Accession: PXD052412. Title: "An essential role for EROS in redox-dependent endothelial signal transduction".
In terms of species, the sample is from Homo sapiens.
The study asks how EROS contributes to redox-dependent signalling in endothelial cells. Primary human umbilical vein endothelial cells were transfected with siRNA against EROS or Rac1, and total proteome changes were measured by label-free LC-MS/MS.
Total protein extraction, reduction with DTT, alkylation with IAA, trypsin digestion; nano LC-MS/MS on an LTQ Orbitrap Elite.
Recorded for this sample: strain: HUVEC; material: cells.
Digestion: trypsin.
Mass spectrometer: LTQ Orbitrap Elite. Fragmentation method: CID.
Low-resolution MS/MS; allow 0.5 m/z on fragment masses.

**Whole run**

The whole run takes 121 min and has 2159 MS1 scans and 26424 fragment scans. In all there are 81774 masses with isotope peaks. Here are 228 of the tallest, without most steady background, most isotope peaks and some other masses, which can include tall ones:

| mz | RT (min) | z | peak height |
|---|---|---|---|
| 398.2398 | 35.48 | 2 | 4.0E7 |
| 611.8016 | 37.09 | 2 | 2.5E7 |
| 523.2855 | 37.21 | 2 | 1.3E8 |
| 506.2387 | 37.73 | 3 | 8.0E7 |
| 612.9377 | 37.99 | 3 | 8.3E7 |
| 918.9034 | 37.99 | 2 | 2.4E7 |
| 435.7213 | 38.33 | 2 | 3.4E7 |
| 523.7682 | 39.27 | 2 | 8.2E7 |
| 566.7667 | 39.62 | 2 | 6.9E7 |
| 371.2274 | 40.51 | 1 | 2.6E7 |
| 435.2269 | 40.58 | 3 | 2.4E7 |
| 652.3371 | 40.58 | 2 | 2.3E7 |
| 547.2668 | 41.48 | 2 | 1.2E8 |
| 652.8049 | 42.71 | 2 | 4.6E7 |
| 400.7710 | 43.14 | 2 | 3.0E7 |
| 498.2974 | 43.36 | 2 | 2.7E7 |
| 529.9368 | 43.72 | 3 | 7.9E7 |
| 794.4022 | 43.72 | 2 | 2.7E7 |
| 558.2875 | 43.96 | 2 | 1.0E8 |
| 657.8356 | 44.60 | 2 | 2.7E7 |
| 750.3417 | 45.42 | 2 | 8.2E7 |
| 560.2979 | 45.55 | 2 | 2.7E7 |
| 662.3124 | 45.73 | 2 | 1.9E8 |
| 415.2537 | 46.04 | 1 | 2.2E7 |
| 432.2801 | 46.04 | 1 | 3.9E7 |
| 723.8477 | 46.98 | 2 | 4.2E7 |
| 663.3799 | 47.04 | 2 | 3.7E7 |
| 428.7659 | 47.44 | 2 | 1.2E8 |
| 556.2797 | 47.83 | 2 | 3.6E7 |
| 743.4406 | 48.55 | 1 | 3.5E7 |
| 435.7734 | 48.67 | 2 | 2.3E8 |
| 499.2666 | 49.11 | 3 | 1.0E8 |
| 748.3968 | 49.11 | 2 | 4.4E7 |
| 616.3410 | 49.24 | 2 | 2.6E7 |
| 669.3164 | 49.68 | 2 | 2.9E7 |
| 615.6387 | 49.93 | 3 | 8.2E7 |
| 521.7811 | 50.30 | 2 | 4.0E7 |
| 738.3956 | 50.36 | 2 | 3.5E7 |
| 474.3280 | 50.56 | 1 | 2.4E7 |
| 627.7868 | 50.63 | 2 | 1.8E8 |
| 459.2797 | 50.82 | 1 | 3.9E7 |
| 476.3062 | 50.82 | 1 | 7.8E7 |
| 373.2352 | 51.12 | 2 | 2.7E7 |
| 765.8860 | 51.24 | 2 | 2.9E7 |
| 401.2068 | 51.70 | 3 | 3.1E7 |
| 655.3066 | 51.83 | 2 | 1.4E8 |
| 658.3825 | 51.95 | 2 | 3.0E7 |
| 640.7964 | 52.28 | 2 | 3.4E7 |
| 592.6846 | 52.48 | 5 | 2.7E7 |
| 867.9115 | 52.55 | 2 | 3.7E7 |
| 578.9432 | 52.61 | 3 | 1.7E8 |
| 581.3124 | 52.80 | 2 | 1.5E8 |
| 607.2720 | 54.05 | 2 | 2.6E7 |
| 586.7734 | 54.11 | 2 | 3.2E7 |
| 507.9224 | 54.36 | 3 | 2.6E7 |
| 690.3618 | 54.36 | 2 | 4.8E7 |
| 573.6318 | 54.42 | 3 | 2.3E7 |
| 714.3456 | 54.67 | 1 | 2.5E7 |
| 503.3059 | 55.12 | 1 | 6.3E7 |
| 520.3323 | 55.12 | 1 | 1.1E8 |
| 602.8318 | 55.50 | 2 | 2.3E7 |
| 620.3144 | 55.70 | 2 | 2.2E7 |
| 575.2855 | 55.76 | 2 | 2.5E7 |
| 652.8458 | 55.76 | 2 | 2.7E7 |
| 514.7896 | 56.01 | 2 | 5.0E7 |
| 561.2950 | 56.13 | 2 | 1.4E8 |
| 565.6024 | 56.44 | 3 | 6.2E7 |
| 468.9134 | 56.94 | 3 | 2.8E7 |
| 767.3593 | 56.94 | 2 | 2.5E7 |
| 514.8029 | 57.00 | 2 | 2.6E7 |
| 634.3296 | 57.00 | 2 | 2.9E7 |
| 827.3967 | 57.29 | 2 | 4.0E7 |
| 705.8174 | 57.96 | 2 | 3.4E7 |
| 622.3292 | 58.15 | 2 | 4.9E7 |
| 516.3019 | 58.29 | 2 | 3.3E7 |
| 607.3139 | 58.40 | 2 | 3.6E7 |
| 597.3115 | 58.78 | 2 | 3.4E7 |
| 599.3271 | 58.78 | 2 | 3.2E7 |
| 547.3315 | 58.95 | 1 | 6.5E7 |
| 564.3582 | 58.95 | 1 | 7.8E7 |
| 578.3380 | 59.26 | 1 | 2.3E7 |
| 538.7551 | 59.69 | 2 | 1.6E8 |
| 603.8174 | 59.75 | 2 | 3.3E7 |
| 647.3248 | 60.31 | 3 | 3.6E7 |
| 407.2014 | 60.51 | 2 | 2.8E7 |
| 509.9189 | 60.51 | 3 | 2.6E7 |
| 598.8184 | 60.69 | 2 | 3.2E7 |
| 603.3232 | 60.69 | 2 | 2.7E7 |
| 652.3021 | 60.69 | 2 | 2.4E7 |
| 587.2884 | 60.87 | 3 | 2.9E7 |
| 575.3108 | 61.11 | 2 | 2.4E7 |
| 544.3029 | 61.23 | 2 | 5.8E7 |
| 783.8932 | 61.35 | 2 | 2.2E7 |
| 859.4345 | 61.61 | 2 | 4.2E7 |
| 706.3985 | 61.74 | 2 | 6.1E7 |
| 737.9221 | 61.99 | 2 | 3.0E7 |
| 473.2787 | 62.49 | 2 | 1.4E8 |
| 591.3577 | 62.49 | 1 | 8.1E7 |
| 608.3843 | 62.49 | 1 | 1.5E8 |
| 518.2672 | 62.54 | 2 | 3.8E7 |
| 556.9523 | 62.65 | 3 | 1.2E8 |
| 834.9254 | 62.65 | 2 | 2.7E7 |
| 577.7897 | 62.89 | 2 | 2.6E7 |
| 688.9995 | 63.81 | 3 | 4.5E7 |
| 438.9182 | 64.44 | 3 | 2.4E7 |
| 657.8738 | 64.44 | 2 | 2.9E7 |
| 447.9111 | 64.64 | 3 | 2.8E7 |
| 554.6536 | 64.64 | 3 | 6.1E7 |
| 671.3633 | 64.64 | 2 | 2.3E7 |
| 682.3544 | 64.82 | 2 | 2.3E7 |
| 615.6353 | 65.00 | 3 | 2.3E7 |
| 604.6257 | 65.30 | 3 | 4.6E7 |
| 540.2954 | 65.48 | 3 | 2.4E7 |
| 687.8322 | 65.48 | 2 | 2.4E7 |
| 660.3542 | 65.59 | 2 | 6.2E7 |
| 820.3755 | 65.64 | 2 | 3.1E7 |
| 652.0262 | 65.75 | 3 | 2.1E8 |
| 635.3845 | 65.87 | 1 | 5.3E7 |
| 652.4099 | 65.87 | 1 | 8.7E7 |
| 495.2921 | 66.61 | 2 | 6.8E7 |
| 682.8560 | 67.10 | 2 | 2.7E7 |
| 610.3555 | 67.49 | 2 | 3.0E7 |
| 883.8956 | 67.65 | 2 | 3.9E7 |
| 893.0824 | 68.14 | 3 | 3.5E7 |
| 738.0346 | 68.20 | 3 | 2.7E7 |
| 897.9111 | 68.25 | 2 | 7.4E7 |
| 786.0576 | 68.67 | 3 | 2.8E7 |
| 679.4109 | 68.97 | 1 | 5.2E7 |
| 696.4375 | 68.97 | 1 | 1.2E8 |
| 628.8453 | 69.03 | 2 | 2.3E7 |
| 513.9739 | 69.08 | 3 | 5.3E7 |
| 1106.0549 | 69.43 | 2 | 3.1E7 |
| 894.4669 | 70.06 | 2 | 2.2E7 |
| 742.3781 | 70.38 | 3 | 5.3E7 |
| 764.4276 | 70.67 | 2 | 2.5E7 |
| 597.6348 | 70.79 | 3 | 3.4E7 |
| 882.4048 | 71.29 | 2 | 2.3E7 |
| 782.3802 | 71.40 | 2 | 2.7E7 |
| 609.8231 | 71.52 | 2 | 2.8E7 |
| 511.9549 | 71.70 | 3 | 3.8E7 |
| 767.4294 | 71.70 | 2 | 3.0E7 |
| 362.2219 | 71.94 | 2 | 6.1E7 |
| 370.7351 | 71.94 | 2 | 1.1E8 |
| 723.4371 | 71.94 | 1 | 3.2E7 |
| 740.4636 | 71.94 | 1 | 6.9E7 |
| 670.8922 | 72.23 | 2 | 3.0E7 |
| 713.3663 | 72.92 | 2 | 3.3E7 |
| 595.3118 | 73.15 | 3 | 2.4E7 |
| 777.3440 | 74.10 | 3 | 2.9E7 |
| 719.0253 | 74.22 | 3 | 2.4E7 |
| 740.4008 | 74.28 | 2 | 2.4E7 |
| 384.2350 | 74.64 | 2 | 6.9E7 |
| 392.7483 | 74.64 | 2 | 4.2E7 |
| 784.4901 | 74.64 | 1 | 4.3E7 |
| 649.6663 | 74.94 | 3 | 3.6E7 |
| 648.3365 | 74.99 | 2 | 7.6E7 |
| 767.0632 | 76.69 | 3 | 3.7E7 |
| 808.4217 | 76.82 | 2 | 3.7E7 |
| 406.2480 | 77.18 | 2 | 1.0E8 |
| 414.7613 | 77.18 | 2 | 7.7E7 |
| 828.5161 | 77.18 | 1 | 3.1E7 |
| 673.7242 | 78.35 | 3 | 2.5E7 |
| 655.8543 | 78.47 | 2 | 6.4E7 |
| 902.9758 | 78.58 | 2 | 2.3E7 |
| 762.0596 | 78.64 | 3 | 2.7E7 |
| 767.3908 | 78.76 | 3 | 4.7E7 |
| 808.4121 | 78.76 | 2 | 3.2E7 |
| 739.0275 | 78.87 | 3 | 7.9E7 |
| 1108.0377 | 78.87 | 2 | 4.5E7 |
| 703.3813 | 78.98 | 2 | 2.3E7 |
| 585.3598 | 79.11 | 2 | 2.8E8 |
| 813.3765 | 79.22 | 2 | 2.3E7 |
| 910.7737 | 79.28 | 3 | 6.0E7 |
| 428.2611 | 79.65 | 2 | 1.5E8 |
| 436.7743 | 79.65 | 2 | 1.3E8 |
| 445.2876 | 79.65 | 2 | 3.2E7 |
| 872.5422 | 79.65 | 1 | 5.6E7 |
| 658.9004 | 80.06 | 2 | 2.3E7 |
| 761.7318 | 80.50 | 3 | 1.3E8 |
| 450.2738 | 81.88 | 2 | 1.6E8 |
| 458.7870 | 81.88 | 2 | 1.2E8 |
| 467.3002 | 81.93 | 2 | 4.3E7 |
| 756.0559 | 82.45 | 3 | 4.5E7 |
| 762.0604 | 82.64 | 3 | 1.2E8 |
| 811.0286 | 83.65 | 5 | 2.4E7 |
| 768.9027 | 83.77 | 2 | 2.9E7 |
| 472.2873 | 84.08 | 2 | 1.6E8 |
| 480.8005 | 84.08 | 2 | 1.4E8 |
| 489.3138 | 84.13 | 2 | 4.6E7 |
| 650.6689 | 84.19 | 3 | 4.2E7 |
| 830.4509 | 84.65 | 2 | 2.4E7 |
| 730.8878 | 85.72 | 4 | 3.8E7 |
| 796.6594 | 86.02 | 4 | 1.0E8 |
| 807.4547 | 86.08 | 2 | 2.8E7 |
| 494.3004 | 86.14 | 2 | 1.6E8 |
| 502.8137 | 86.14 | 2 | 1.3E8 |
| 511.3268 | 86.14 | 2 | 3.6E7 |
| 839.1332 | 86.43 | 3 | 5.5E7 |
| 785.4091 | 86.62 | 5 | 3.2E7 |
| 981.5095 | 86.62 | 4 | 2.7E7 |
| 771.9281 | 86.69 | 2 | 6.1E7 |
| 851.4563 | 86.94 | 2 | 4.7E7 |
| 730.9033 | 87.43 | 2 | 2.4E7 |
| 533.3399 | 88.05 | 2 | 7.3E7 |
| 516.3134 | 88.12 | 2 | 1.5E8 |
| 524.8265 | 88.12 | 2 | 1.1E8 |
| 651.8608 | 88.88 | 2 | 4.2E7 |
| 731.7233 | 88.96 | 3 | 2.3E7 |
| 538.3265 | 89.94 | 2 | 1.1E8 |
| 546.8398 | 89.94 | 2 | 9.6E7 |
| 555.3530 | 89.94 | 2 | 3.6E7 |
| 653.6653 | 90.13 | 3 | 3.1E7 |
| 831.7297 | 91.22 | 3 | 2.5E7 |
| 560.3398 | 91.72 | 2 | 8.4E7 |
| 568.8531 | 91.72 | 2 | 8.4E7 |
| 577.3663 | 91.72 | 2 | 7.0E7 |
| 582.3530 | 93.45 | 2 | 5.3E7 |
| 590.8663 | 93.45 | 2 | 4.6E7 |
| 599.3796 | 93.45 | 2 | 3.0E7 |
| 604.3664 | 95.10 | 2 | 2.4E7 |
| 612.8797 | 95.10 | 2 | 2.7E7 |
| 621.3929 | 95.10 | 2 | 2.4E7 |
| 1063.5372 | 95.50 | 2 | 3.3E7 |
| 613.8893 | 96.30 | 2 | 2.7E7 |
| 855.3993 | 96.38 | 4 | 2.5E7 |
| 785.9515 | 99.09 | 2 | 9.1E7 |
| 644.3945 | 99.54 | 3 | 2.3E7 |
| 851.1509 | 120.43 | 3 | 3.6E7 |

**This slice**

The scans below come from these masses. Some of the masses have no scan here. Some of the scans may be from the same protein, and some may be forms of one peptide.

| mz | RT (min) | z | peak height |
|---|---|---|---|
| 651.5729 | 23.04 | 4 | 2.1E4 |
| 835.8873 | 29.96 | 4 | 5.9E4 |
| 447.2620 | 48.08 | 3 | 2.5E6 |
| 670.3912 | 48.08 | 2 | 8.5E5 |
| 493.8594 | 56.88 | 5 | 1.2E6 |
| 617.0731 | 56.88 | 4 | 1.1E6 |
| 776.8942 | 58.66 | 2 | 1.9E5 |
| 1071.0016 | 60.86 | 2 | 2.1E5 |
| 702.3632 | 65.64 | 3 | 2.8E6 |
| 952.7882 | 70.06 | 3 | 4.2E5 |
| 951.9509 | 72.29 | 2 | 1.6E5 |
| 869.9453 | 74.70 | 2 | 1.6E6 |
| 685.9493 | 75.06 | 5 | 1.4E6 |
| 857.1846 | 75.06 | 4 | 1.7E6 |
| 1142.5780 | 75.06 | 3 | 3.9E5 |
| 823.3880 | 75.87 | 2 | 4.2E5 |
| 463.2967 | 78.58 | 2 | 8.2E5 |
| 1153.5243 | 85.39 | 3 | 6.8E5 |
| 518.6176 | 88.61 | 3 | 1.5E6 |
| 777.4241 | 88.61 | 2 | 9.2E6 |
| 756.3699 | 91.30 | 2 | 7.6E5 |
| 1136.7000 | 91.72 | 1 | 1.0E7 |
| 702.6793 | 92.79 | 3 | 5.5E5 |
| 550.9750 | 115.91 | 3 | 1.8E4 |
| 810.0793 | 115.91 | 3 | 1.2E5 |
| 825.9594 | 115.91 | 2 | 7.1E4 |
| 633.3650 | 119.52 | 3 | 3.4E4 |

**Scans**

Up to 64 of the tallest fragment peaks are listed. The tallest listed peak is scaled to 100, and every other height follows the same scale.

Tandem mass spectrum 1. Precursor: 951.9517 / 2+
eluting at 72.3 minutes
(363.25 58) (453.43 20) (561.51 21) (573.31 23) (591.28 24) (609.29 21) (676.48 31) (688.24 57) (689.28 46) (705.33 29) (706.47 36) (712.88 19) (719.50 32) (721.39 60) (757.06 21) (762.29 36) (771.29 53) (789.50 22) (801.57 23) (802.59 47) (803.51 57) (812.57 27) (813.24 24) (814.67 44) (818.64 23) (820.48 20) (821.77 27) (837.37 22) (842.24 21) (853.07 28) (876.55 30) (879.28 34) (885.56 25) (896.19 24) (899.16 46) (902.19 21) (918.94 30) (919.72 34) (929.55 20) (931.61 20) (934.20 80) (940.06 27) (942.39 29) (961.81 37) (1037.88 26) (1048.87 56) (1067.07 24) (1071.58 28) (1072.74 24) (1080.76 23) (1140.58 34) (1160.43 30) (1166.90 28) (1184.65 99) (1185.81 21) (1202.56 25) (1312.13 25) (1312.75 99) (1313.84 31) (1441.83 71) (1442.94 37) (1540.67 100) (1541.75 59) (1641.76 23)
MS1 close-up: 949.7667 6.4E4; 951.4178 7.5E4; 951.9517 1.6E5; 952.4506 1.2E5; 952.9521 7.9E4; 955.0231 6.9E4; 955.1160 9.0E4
Peak annotations: 363.25: y3+ +TQD | 591.28: y5+ +EV | 719.50: y6+ +Q | 1071.58: b9+ | 1184.65: b10+ +L | 1312.75: b11+ +Q | 1441.83: b12+ +E | 721.39: b12++ | 1641.76: b14+ +VT | 885.56: b15++ +Q | 573.31: y5-H2O+ | 929.55: y8-H2O+ | 1072.74: b9+ isotope | 1185.81: b10+ isotope | 1313.84: b11+ isotope | 1442.94: b12+ isotope
Shortlist:
  TMLITHMQDLQEVTQD, moderate

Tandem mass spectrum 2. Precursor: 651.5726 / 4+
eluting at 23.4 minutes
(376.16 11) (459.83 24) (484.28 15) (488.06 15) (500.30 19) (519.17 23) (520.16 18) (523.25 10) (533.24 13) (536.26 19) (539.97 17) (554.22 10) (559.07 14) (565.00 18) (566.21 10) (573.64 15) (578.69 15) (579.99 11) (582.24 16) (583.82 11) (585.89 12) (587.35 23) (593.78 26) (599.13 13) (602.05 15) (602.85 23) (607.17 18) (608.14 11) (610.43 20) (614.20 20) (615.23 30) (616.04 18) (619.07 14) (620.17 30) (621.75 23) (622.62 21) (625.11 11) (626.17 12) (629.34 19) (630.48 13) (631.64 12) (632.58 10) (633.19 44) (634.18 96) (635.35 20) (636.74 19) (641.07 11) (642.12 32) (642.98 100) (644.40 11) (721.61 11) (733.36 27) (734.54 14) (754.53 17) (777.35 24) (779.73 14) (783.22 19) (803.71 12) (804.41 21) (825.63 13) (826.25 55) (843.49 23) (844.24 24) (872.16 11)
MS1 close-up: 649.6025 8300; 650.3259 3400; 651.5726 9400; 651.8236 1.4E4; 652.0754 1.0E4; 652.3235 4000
Peak annotations: 519.17: y4+ | 615.23: b6+ | 733.36: y13++ or b14-H2O++ | 843.49: b16++ or b8+
Shortlist:
  LTSDPTDIPVVCLESDN[+0.9840]GNIMIQK, very low
  LTSDPTDIPVVCLESDNGN[+0.9840]IMIQK, very low

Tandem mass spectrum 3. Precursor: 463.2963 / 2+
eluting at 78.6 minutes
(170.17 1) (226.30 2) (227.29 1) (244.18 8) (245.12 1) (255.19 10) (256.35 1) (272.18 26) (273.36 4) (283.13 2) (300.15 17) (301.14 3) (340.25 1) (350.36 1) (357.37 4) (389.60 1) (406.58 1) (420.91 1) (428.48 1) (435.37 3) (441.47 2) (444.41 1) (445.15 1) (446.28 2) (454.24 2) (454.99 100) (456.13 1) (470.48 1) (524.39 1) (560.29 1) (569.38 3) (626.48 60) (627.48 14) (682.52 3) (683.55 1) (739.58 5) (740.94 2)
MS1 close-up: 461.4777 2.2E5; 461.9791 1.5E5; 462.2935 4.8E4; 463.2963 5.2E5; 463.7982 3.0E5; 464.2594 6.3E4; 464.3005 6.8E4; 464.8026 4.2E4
Peak annotations: 244.18: y2+ +PK | 626.48: y6+ | 739.58: y7+ +L | 300.15: b2+ +WL | 682.52: b6+ | 272.18: a2+ | 627.48: y6+ isotope | 683.55: b6+ isotope
Shortlist:
  WLGVLLPK, very high

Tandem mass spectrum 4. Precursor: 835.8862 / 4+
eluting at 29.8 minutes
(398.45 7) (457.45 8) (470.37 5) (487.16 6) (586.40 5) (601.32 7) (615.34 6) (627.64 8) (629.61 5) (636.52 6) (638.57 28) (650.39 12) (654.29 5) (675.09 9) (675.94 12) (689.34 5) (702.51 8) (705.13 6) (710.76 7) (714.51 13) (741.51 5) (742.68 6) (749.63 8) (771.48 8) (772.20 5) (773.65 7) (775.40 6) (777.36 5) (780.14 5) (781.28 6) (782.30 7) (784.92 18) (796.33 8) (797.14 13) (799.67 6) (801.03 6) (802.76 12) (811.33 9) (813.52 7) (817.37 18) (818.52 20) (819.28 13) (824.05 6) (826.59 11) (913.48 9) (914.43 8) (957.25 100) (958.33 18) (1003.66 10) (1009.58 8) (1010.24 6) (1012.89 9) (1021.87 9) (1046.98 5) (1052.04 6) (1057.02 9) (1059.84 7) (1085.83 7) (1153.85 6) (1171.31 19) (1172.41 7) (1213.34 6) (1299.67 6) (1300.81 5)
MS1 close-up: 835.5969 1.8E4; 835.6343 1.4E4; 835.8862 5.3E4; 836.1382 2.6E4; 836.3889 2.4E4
Peak annotations: -
Shortlist: none found

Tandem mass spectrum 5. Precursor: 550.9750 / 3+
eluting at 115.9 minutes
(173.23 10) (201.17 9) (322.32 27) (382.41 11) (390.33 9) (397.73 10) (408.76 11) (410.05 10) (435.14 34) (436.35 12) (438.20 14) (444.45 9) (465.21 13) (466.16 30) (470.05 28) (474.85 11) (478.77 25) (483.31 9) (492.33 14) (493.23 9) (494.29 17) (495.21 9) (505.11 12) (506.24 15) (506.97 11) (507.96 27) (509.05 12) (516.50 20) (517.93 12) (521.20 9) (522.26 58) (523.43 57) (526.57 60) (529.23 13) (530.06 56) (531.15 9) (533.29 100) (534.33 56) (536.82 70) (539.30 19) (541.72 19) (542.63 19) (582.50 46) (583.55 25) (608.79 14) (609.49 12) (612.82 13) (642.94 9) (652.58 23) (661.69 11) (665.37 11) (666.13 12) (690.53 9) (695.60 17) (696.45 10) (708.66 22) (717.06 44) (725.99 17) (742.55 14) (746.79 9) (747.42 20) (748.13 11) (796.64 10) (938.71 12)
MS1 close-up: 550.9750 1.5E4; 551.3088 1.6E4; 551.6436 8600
Peak annotations: 322.32: y2+ +FR | 435.14: y3+ +L | 582.50: y4+ +F | 695.60: y5+ +L | 796.64: y6+ +T | 661.69: y11++ | 725.99: y12++ +E | 201.17: b2+ +TV | 742.55: b7+ | 526.57: b10-H2O++ | 173.23: a2+
Shortlist:
  TVEPLDSLTLFLFR, very high

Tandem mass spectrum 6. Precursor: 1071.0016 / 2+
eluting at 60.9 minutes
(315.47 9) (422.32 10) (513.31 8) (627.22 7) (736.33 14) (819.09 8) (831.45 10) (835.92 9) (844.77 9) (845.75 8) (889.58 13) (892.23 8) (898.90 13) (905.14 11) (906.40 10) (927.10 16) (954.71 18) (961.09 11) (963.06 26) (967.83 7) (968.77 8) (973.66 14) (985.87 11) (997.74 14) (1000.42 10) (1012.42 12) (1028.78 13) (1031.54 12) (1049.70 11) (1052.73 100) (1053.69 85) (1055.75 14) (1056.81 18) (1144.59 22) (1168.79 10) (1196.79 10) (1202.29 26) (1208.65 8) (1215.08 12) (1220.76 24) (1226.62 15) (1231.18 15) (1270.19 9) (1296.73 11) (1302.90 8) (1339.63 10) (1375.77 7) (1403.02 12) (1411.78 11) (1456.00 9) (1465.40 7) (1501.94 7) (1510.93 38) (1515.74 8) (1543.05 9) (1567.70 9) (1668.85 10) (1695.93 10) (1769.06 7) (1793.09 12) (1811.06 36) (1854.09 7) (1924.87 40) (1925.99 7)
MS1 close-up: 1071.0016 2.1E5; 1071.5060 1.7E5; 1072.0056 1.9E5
Peak annotations: 973.66: y10+ | 1302.90: y13+ +ESL | 968.77: b9+ | 1055.75: b10+ +S | 1168.79: b11+ +L | 1296.73: b12+ +Q | 1411.78: b13+ +D | 1510.93: b14+ +V | 1567.70: b15+ +G | 1695.93: b16+ +Q | 892.23: b17++ +S | 1854.09: b18+ +A | 1924.87: b19+ +A | 1925.99: b19+ isotope
Shortlist:
  GISEDSHLESLQDVGQSAAPT, very high

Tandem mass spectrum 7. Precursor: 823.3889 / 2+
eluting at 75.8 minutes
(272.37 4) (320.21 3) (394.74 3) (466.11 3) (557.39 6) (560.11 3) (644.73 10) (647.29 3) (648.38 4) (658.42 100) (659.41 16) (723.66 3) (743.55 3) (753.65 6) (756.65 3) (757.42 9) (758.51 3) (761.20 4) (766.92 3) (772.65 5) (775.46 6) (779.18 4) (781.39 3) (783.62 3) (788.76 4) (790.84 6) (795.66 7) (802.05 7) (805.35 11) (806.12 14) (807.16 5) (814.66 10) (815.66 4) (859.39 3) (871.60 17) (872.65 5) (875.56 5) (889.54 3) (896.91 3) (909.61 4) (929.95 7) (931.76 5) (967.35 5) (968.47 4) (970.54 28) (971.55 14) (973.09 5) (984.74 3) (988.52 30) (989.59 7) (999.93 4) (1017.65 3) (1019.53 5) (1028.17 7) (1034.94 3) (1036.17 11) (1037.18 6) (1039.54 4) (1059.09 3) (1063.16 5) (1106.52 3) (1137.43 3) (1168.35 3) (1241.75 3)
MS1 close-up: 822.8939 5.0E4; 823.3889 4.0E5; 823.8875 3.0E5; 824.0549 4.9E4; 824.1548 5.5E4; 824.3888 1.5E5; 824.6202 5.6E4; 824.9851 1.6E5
Peak annotations: 658.42: y5+ or b6+ | 970.54: b9-H2O+ or y8-H2O+ | 988.52: y8+ or b9+ | 814.66: precursor-H2O++
Shortlist:
  M[+15.9949]EGNPICVQIPWDK, low

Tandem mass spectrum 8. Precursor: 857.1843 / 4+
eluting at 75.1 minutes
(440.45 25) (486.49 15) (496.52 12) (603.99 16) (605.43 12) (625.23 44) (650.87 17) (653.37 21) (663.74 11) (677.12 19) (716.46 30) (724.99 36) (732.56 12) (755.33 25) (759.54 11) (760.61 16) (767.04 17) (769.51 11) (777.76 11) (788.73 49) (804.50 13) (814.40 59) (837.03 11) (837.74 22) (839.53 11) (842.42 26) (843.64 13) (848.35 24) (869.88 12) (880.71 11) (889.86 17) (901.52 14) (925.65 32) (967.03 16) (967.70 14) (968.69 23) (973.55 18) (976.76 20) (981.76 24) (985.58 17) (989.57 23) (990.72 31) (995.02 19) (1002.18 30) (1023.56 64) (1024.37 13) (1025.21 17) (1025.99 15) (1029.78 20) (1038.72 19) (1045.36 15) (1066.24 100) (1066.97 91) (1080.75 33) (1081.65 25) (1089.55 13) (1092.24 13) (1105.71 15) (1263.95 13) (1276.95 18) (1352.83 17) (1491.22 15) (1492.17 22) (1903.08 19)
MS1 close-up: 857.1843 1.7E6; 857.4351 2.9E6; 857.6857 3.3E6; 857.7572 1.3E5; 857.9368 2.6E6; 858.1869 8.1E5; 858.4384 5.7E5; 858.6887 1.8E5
Peak annotations: 1105.71: y9+ | 625.23: y11++ +GS | 788.73: y14++ +RVA | 1002.18: y18++ | 925.65: b17++ | 995.02: b18-H2O++
Shortlist:
  LSETVEETEGNSFKLEGRVAGSQPITVAWYK, high

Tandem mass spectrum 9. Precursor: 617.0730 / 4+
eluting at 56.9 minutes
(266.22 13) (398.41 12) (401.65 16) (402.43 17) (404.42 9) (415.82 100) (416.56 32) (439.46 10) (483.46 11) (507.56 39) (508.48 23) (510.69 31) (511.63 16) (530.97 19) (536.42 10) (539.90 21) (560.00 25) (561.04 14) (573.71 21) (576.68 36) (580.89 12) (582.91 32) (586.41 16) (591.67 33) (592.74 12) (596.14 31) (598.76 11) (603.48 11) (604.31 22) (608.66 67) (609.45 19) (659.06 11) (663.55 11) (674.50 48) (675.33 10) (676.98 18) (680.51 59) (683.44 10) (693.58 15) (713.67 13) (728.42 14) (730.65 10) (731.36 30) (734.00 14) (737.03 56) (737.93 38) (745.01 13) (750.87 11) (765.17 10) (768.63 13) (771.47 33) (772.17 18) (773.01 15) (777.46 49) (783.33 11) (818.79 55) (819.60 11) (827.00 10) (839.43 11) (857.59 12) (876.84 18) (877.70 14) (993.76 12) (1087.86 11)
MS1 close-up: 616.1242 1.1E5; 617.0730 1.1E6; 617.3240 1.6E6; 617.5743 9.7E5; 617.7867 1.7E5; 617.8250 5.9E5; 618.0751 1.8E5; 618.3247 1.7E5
Peak annotations: 560.00: y10++ | 680.51: y13++ +GLA | 737.03: y14++ +L | 818.79: y15++ +Y | 591.67: y16+++ +H | 266.22: b2+ +HQ | 415.82: b7++ | 674.50: b12++ | 731.36: b13++ +N
Shortlist:
  HQAQIDHYLGLANKNVKDAMAK, high

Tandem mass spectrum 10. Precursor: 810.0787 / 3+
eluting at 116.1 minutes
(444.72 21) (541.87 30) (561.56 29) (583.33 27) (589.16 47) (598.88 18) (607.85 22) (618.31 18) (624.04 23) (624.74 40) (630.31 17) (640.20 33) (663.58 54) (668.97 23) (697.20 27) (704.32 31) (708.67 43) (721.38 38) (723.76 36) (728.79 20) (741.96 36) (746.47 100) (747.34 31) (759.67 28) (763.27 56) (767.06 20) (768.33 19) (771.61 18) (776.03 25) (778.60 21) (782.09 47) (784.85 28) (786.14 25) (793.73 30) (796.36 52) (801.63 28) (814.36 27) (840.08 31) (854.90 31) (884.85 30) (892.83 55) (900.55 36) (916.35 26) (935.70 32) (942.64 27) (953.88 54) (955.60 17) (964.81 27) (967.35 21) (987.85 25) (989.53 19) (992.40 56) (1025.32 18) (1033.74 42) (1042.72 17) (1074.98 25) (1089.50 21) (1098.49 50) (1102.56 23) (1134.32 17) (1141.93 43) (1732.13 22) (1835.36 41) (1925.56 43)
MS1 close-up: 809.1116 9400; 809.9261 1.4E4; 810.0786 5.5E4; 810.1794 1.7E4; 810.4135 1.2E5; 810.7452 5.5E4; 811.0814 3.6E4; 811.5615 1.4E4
Peak annotations: 583.33: y5+ | 746.47: y6+ +Y | 1102.56: y9+ +NEI | 697.20: b6+ | 942.64: b8+ +NM | 967.35: b17++ | 1098.49: b19++ +YV | 1141.93: b20++ +S | 747.34: y6+ isotope
Shortlist:
  LHAVEFNMLSALNEIYSYVSK, very high

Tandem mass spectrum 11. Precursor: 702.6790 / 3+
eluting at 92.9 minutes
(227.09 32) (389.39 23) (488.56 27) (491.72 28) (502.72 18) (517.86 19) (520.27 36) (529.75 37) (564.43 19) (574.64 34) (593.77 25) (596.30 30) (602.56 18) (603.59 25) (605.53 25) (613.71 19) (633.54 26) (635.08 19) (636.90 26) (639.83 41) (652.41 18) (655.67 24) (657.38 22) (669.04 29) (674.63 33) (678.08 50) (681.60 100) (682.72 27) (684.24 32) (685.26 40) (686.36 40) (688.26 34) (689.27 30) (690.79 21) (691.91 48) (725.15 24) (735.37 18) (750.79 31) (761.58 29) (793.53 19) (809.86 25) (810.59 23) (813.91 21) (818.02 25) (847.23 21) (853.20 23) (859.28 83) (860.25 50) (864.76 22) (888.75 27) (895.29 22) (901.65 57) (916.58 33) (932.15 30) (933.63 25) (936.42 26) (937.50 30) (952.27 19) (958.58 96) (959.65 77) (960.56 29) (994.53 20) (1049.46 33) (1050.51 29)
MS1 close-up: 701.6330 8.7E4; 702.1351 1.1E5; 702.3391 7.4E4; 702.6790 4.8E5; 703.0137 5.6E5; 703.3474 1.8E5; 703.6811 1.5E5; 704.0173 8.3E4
Peak annotations: 389.39: y3+ +LEK | 488.56: y4+ +V | 901.65: y8+ | 958.58: y9+ +G | 529.75: y10++ +V | 936.42: b8+ | 1049.46: b9+ +L | 574.64: b10++ +V | 603.59: b11++ +G | 809.86: b15++ | 859.28: b16++ +V
Shortlist:
  MVMESGDWLVGGDLQVLEK, high

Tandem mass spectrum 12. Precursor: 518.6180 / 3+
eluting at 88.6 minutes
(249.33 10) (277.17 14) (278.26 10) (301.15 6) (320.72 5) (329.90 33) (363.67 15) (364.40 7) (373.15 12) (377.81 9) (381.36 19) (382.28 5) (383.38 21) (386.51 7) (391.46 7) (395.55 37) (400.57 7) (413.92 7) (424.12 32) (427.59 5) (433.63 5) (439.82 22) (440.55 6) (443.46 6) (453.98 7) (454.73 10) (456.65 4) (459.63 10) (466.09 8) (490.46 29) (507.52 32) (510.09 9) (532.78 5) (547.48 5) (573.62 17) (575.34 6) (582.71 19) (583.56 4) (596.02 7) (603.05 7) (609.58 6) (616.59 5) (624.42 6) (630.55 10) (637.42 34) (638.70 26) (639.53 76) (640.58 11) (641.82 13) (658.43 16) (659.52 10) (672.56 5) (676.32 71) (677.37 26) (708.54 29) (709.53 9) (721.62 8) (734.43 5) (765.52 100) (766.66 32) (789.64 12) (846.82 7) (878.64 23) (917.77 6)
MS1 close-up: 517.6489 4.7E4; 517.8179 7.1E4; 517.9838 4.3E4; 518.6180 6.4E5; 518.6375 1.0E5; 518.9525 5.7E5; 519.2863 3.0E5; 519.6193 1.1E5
Peak annotations: 391.46: y3+ +LMK | 490.46: y4+ +V | 637.42: y5+ +F | 708.54: y6+ +A | 765.52: y7+ +G | 383.38: y7++ | 878.64: y8+ +I | 439.82: y8++ | 547.48: y10++ +SQ | 596.02: y11++ +P | 277.17: b2+ +LY | 364.40: b3+ +S | 676.32: b6+ +PSQ | 789.64: b7+ +I | 395.55: b7++ | 424.12: b8++ +G | 917.77: b9+ +A | 459.63: b9++ | 582.71: b11++ +FV | 658.43: b6-H2O+ | 573.62: b11-H2O++ | 249.33: a2+ | 677.37: b6+ isotope | 709.53: y6+ isotope | 766.66: y7+ isotope
Shortlist:
  LYSPSQIGAFVLMK, very high

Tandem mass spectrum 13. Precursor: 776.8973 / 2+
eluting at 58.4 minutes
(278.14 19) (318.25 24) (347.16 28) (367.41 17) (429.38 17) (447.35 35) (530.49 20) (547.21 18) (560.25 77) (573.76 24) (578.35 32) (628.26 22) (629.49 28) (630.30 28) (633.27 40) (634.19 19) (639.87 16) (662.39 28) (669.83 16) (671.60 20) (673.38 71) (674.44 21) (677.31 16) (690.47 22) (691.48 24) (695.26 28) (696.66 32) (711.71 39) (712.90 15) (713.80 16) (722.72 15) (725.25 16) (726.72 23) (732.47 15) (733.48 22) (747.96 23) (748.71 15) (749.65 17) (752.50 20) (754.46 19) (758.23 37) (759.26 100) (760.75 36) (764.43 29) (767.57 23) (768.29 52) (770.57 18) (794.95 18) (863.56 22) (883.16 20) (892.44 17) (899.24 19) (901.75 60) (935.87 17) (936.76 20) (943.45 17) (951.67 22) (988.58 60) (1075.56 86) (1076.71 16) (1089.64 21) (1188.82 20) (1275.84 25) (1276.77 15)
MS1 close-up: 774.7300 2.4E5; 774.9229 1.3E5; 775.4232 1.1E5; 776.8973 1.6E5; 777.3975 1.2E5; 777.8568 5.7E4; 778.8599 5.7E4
Peak annotations: 318.25: y3+ +NGK | 447.35: y4+ +E | 560.25: y5+ +L | 673.38: y6+ +I | 901.75: y8+ +EV | 988.58: y9+ +S | 1075.56: y10+ +S | 1188.82: y11+ +L | 1275.84: y12+ +S | 278.14: b2+ +YN | 754.46: y7-H2O+ | 347.16: b3-H2O+ | 547.21: b5-H2O+ | 764.43: b7-NH3+ | 1089.64: b10-NH3+ | 768.29: precursor-H2O++ | 674.44: y6+ isotope | 1076.71: y10+ isotope | 1276.77: y12+ isotope
Shortlist:
  YNSLSSEVILENGK, very high

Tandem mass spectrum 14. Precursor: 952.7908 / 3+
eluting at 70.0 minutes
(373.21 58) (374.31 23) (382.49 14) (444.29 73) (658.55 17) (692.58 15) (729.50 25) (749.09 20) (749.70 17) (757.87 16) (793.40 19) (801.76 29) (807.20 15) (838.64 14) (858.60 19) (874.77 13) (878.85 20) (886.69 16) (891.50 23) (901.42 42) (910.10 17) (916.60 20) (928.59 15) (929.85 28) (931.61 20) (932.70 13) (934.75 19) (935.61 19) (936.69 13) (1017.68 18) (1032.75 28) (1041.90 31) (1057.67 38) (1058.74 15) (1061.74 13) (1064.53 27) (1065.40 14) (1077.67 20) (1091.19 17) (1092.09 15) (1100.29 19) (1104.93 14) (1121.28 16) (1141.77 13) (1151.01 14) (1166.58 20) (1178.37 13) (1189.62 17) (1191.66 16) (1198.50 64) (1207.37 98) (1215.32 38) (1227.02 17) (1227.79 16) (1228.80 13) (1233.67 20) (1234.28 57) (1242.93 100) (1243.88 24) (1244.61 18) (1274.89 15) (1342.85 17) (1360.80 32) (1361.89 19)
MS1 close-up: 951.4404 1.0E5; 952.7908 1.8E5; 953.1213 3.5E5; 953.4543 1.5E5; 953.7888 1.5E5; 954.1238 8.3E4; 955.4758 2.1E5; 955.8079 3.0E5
Peak annotations: 373.21: y3+ +PTR | 444.29: y4+ +A | 658.55: y6+ +TL | 1057.67: y10+ | 749.09: y15++ | 910.10: y26+++ | 1360.80: b12+ | 1064.53: b20++ | 1100.29: b21++ +A | 1151.01: b22++ +T | 1207.37: b23++ +L | 1242.93: b24++ +A | 891.50: b17-H2O++ | 1091.19: b21-H2O++ | 1141.77: b22-H2O++ | 1233.67: b24-H2O++ | 729.50: y7+ or b13++ | 1058.74: y10+ isotope | 1361.89: b12+ isotope
Shortlist:
  ELDDDERDVDASPTAGLQEAATLAPTR, high

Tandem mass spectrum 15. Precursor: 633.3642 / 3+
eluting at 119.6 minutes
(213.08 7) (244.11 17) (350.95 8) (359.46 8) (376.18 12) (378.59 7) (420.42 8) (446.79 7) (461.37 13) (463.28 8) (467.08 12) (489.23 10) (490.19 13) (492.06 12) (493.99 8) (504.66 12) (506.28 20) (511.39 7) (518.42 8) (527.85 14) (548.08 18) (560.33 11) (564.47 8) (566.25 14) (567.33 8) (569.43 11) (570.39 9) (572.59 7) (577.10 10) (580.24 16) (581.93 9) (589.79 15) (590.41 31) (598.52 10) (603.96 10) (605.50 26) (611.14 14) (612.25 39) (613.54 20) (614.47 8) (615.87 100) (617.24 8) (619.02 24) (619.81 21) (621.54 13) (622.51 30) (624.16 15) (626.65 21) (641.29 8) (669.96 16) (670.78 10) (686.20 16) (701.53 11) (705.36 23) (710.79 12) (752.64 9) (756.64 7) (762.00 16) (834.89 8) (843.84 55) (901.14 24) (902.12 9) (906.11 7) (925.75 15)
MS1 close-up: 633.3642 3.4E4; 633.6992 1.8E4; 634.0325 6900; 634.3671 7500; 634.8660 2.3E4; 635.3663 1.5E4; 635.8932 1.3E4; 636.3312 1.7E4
Peak annotations: 244.11: y2+ +PK | 569.43: y5+ +VLL | 626.65: y6+ +G | 925.75: y8+ +WL | 463.28: y8++ | 669.96: y12++ | 762.00: y14++ +LA | 843.84: y15++ +Y | 901.14: y16++ +D | 213.08: b2+ +PD | 376.18: b3+ +Y | 489.23: b4+ +L | 560.33: b5+ +A
Shortlist:
  PDYLAAVDKWLGVLLPK, very high

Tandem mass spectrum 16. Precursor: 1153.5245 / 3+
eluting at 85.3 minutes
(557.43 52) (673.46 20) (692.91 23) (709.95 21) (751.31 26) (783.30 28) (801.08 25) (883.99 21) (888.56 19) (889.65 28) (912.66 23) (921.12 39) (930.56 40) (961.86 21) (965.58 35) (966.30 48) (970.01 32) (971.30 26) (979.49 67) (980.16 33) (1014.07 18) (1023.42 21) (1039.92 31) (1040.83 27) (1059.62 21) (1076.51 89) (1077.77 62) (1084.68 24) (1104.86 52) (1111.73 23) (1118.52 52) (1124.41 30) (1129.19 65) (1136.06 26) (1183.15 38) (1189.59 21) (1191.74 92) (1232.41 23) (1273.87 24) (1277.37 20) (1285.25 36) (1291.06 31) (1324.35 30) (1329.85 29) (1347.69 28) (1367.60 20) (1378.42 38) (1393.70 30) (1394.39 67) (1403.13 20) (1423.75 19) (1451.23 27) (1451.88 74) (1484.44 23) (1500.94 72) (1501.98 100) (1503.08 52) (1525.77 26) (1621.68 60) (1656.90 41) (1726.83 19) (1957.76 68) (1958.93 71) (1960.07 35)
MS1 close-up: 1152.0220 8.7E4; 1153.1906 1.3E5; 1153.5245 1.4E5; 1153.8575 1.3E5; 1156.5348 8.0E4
Peak annotations: 557.43: y5+ | 888.56: y8+ +SED | 1076.51: y10+ +ST | 1189.59: y11+ +I | 1500.94: y14+ +PIT | 751.31: y14++ | 1023.42: y18++ | 1273.87: y23++ | 930.56: b17++ | 980.16: b18++ +V | 1329.85: b25++ | 1394.39: b26++ +E | 1451.88: b27++ +D | 1621.68: b30++ +PNQ | 1656.90: b31++ +A | 783.30: y7-H2O+ | 1059.62: y10-NH3+ | 1014.07: y18-H2O++ | 1525.77: b15-NH3+ | 1183.15: b22-H2O++ | 1277.37: b24-H2O++
Shortlist:
  KFCAGGSYVGEDCPQWMVPITISTSEDPNQAK, high

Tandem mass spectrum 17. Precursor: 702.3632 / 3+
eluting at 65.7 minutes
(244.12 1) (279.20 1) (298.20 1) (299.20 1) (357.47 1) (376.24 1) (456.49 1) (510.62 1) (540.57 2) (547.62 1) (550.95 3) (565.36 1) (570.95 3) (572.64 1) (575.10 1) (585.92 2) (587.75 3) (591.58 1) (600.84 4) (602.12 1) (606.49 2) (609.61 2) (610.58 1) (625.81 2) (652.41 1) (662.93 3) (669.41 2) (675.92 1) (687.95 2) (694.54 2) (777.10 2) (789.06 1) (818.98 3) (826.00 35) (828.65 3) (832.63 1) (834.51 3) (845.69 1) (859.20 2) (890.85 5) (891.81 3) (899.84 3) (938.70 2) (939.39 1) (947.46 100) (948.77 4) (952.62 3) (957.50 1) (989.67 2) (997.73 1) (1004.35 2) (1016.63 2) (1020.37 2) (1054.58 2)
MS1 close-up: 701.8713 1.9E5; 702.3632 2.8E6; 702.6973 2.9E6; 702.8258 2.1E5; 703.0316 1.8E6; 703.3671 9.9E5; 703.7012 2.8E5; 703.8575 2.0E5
Peak annotations: 606.49: y5+ | 834.51: y7+ +LD | 777.10: y15++ | 550.95: y16+++ +P | 947.46: y18++ +NE
Shortlist:
  VINEPTAAALAYGLDKSEDK, moderate

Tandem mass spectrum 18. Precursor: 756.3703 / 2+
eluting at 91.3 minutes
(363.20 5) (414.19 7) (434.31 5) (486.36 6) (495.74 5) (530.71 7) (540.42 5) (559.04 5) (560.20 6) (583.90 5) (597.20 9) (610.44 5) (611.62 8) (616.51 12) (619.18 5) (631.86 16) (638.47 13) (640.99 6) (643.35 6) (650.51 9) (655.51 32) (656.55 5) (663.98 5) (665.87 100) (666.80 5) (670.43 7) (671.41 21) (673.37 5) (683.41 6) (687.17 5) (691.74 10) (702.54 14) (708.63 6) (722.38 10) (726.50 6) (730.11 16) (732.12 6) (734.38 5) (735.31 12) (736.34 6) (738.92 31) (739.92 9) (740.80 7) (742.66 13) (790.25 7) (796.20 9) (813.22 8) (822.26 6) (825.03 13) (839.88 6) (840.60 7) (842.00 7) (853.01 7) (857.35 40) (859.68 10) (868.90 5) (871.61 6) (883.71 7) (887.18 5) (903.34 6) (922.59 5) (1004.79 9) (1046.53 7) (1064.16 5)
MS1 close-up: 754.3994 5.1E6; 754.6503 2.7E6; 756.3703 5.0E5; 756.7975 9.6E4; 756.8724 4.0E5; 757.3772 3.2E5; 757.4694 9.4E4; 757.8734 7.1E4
Peak annotations: 597.20: y5+ | 857.35: y7+ +PY | 655.51: b6+ | 1046.53: b9+ +PYM | 734.38: b7-H2O+ | 735.31: b7-NH3+ | 414.19: a4+ | 656.55: b6+ isotope | 736.34: b7-NH3+ isotope
Shortlist:
  VGVWNVPYMANVY, moderate

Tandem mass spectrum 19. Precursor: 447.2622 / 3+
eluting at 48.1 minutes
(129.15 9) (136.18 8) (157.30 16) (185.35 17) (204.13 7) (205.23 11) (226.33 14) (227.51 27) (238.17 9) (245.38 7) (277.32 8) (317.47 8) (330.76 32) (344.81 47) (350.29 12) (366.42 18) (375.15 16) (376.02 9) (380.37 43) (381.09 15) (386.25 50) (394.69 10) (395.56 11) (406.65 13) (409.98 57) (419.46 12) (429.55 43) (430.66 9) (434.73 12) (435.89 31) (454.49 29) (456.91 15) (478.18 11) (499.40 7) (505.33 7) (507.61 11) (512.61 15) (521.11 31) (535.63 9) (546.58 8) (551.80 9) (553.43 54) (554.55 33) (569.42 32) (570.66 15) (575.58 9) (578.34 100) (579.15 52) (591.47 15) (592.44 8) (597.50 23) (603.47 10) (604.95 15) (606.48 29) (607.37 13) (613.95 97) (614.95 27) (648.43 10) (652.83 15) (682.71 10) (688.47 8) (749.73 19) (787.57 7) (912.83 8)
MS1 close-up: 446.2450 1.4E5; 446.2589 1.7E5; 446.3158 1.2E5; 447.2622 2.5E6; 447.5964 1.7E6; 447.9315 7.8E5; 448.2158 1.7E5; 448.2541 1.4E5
Peak annotations: 204.13: y2+ +GK | 317.47: y3+ +I | 454.49: y4+ +H | 553.43: y5+ +V | 277.32: y5++ | 749.73: y7+ +PV | 912.83: y8+ +Y | 456.91: y8++ | 521.11: y9++ +K | 578.34: y10++ +D | 386.25: y10+++ | 613.95: y11++ +A | 409.98: y11+++ | 185.35: b2+ +LA | 591.47: b5+ +DKY | 688.47: b6+ +P | 344.81: b6++ | 787.57: b7+ +V | 394.69: b7++ | 512.61: b9++ +VH | 597.50: b11++ +IG | 157.30: a2+ | 136.18: Imm-Y
Shortlist:
  LADKYPVVHIGK, very high

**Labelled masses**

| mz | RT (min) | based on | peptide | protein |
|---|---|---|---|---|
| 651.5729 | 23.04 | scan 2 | LTSDPTDIPVVCLESDN[+0.9840]GNIMIQK (only a guess) | LAMTOR5, if the peptide is right |
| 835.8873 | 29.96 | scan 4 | no label | - |
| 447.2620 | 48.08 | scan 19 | LADKYPVVHIGK | PLOD2 |
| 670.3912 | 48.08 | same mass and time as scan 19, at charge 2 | LADKYPVVHIGK | PLOD2 |
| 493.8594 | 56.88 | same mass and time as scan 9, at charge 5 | HQAQIDHYLGLANKNVKDAMAK | RTN4 |
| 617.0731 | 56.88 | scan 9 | HQAQIDHYLGLANKNVKDAMAK | RTN4 |
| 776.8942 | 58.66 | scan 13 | YNSLSSEVILENGK | ITGB1 |
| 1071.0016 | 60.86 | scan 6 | GISEDSHLESLQDVGQSAAPT | MAP4 |
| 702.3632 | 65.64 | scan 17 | VINEPTAAALAYGLDKSEDK (uncertain) | HSPA9, if the peptide is right |
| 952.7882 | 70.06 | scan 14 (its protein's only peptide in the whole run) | ELDDDERDVDASPTAGLQEAATLAPTR | PIEZO1 (rests on one peptide) |
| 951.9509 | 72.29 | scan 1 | TMLITHMQDLQEVTQD (uncertain) | SEPTIN2, if the peptide is right |
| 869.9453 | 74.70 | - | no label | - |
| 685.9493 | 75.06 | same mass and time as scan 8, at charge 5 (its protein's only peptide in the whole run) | LSETVEETEGNSFKLEGRVAGSQPITVAWYK | TTN (rests on one peptide) |
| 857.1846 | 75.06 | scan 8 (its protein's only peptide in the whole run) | LSETVEETEGNSFKLEGRVAGSQPITVAWYK | TTN (rests on one peptide) |
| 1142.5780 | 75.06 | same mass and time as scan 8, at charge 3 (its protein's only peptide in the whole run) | LSETVEETEGNSFKLEGRVAGSQPITVAWYK | TTN (rests on one peptide) |
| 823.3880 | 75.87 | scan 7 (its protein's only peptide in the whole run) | M[+15.9949]EGNPICVQIPWDK (uncertain) | CRY1, if the peptide is right (rests on one peptide) |
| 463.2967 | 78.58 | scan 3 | WLGVLLPK | GLB1 |
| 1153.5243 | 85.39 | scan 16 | KFCAGGSYVGEDCPQWMVPITISTSEDPNQAK | NPEPPS |
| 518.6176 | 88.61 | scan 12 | LYSPSQIGAFVLMK | HSPA9 |
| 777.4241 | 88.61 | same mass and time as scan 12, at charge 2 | LYSPSQIGAFVLMK | HSPA9 |
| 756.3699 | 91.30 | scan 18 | VGVWNVPYMANVY (uncertain) | PLOD2, if the peptide is right |
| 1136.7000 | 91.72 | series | probably a PEG-type polymer or detergent, one of a series with steps of C2H4O | - |
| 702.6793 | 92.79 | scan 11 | MVMESGDWLVGGDLQVLEK | PAPSS2 |
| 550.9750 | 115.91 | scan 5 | TVEPLDSLTLFLFR | ICAM2 |
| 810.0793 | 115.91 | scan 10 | LHAVEFNMLSALNEIYSYVSK | PLXNA2 |
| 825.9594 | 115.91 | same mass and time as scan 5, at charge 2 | TVEPLDSLTLFLFR | ICAM2 |
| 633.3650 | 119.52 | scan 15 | PDYLAAVDKWLGVLLPK | GLB1 |

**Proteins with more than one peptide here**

- Scans 3 and 15: 2 peptides of Beta-galactosidase (GLB1, P16278). These scans cover residues 152-168 of its 677 residues.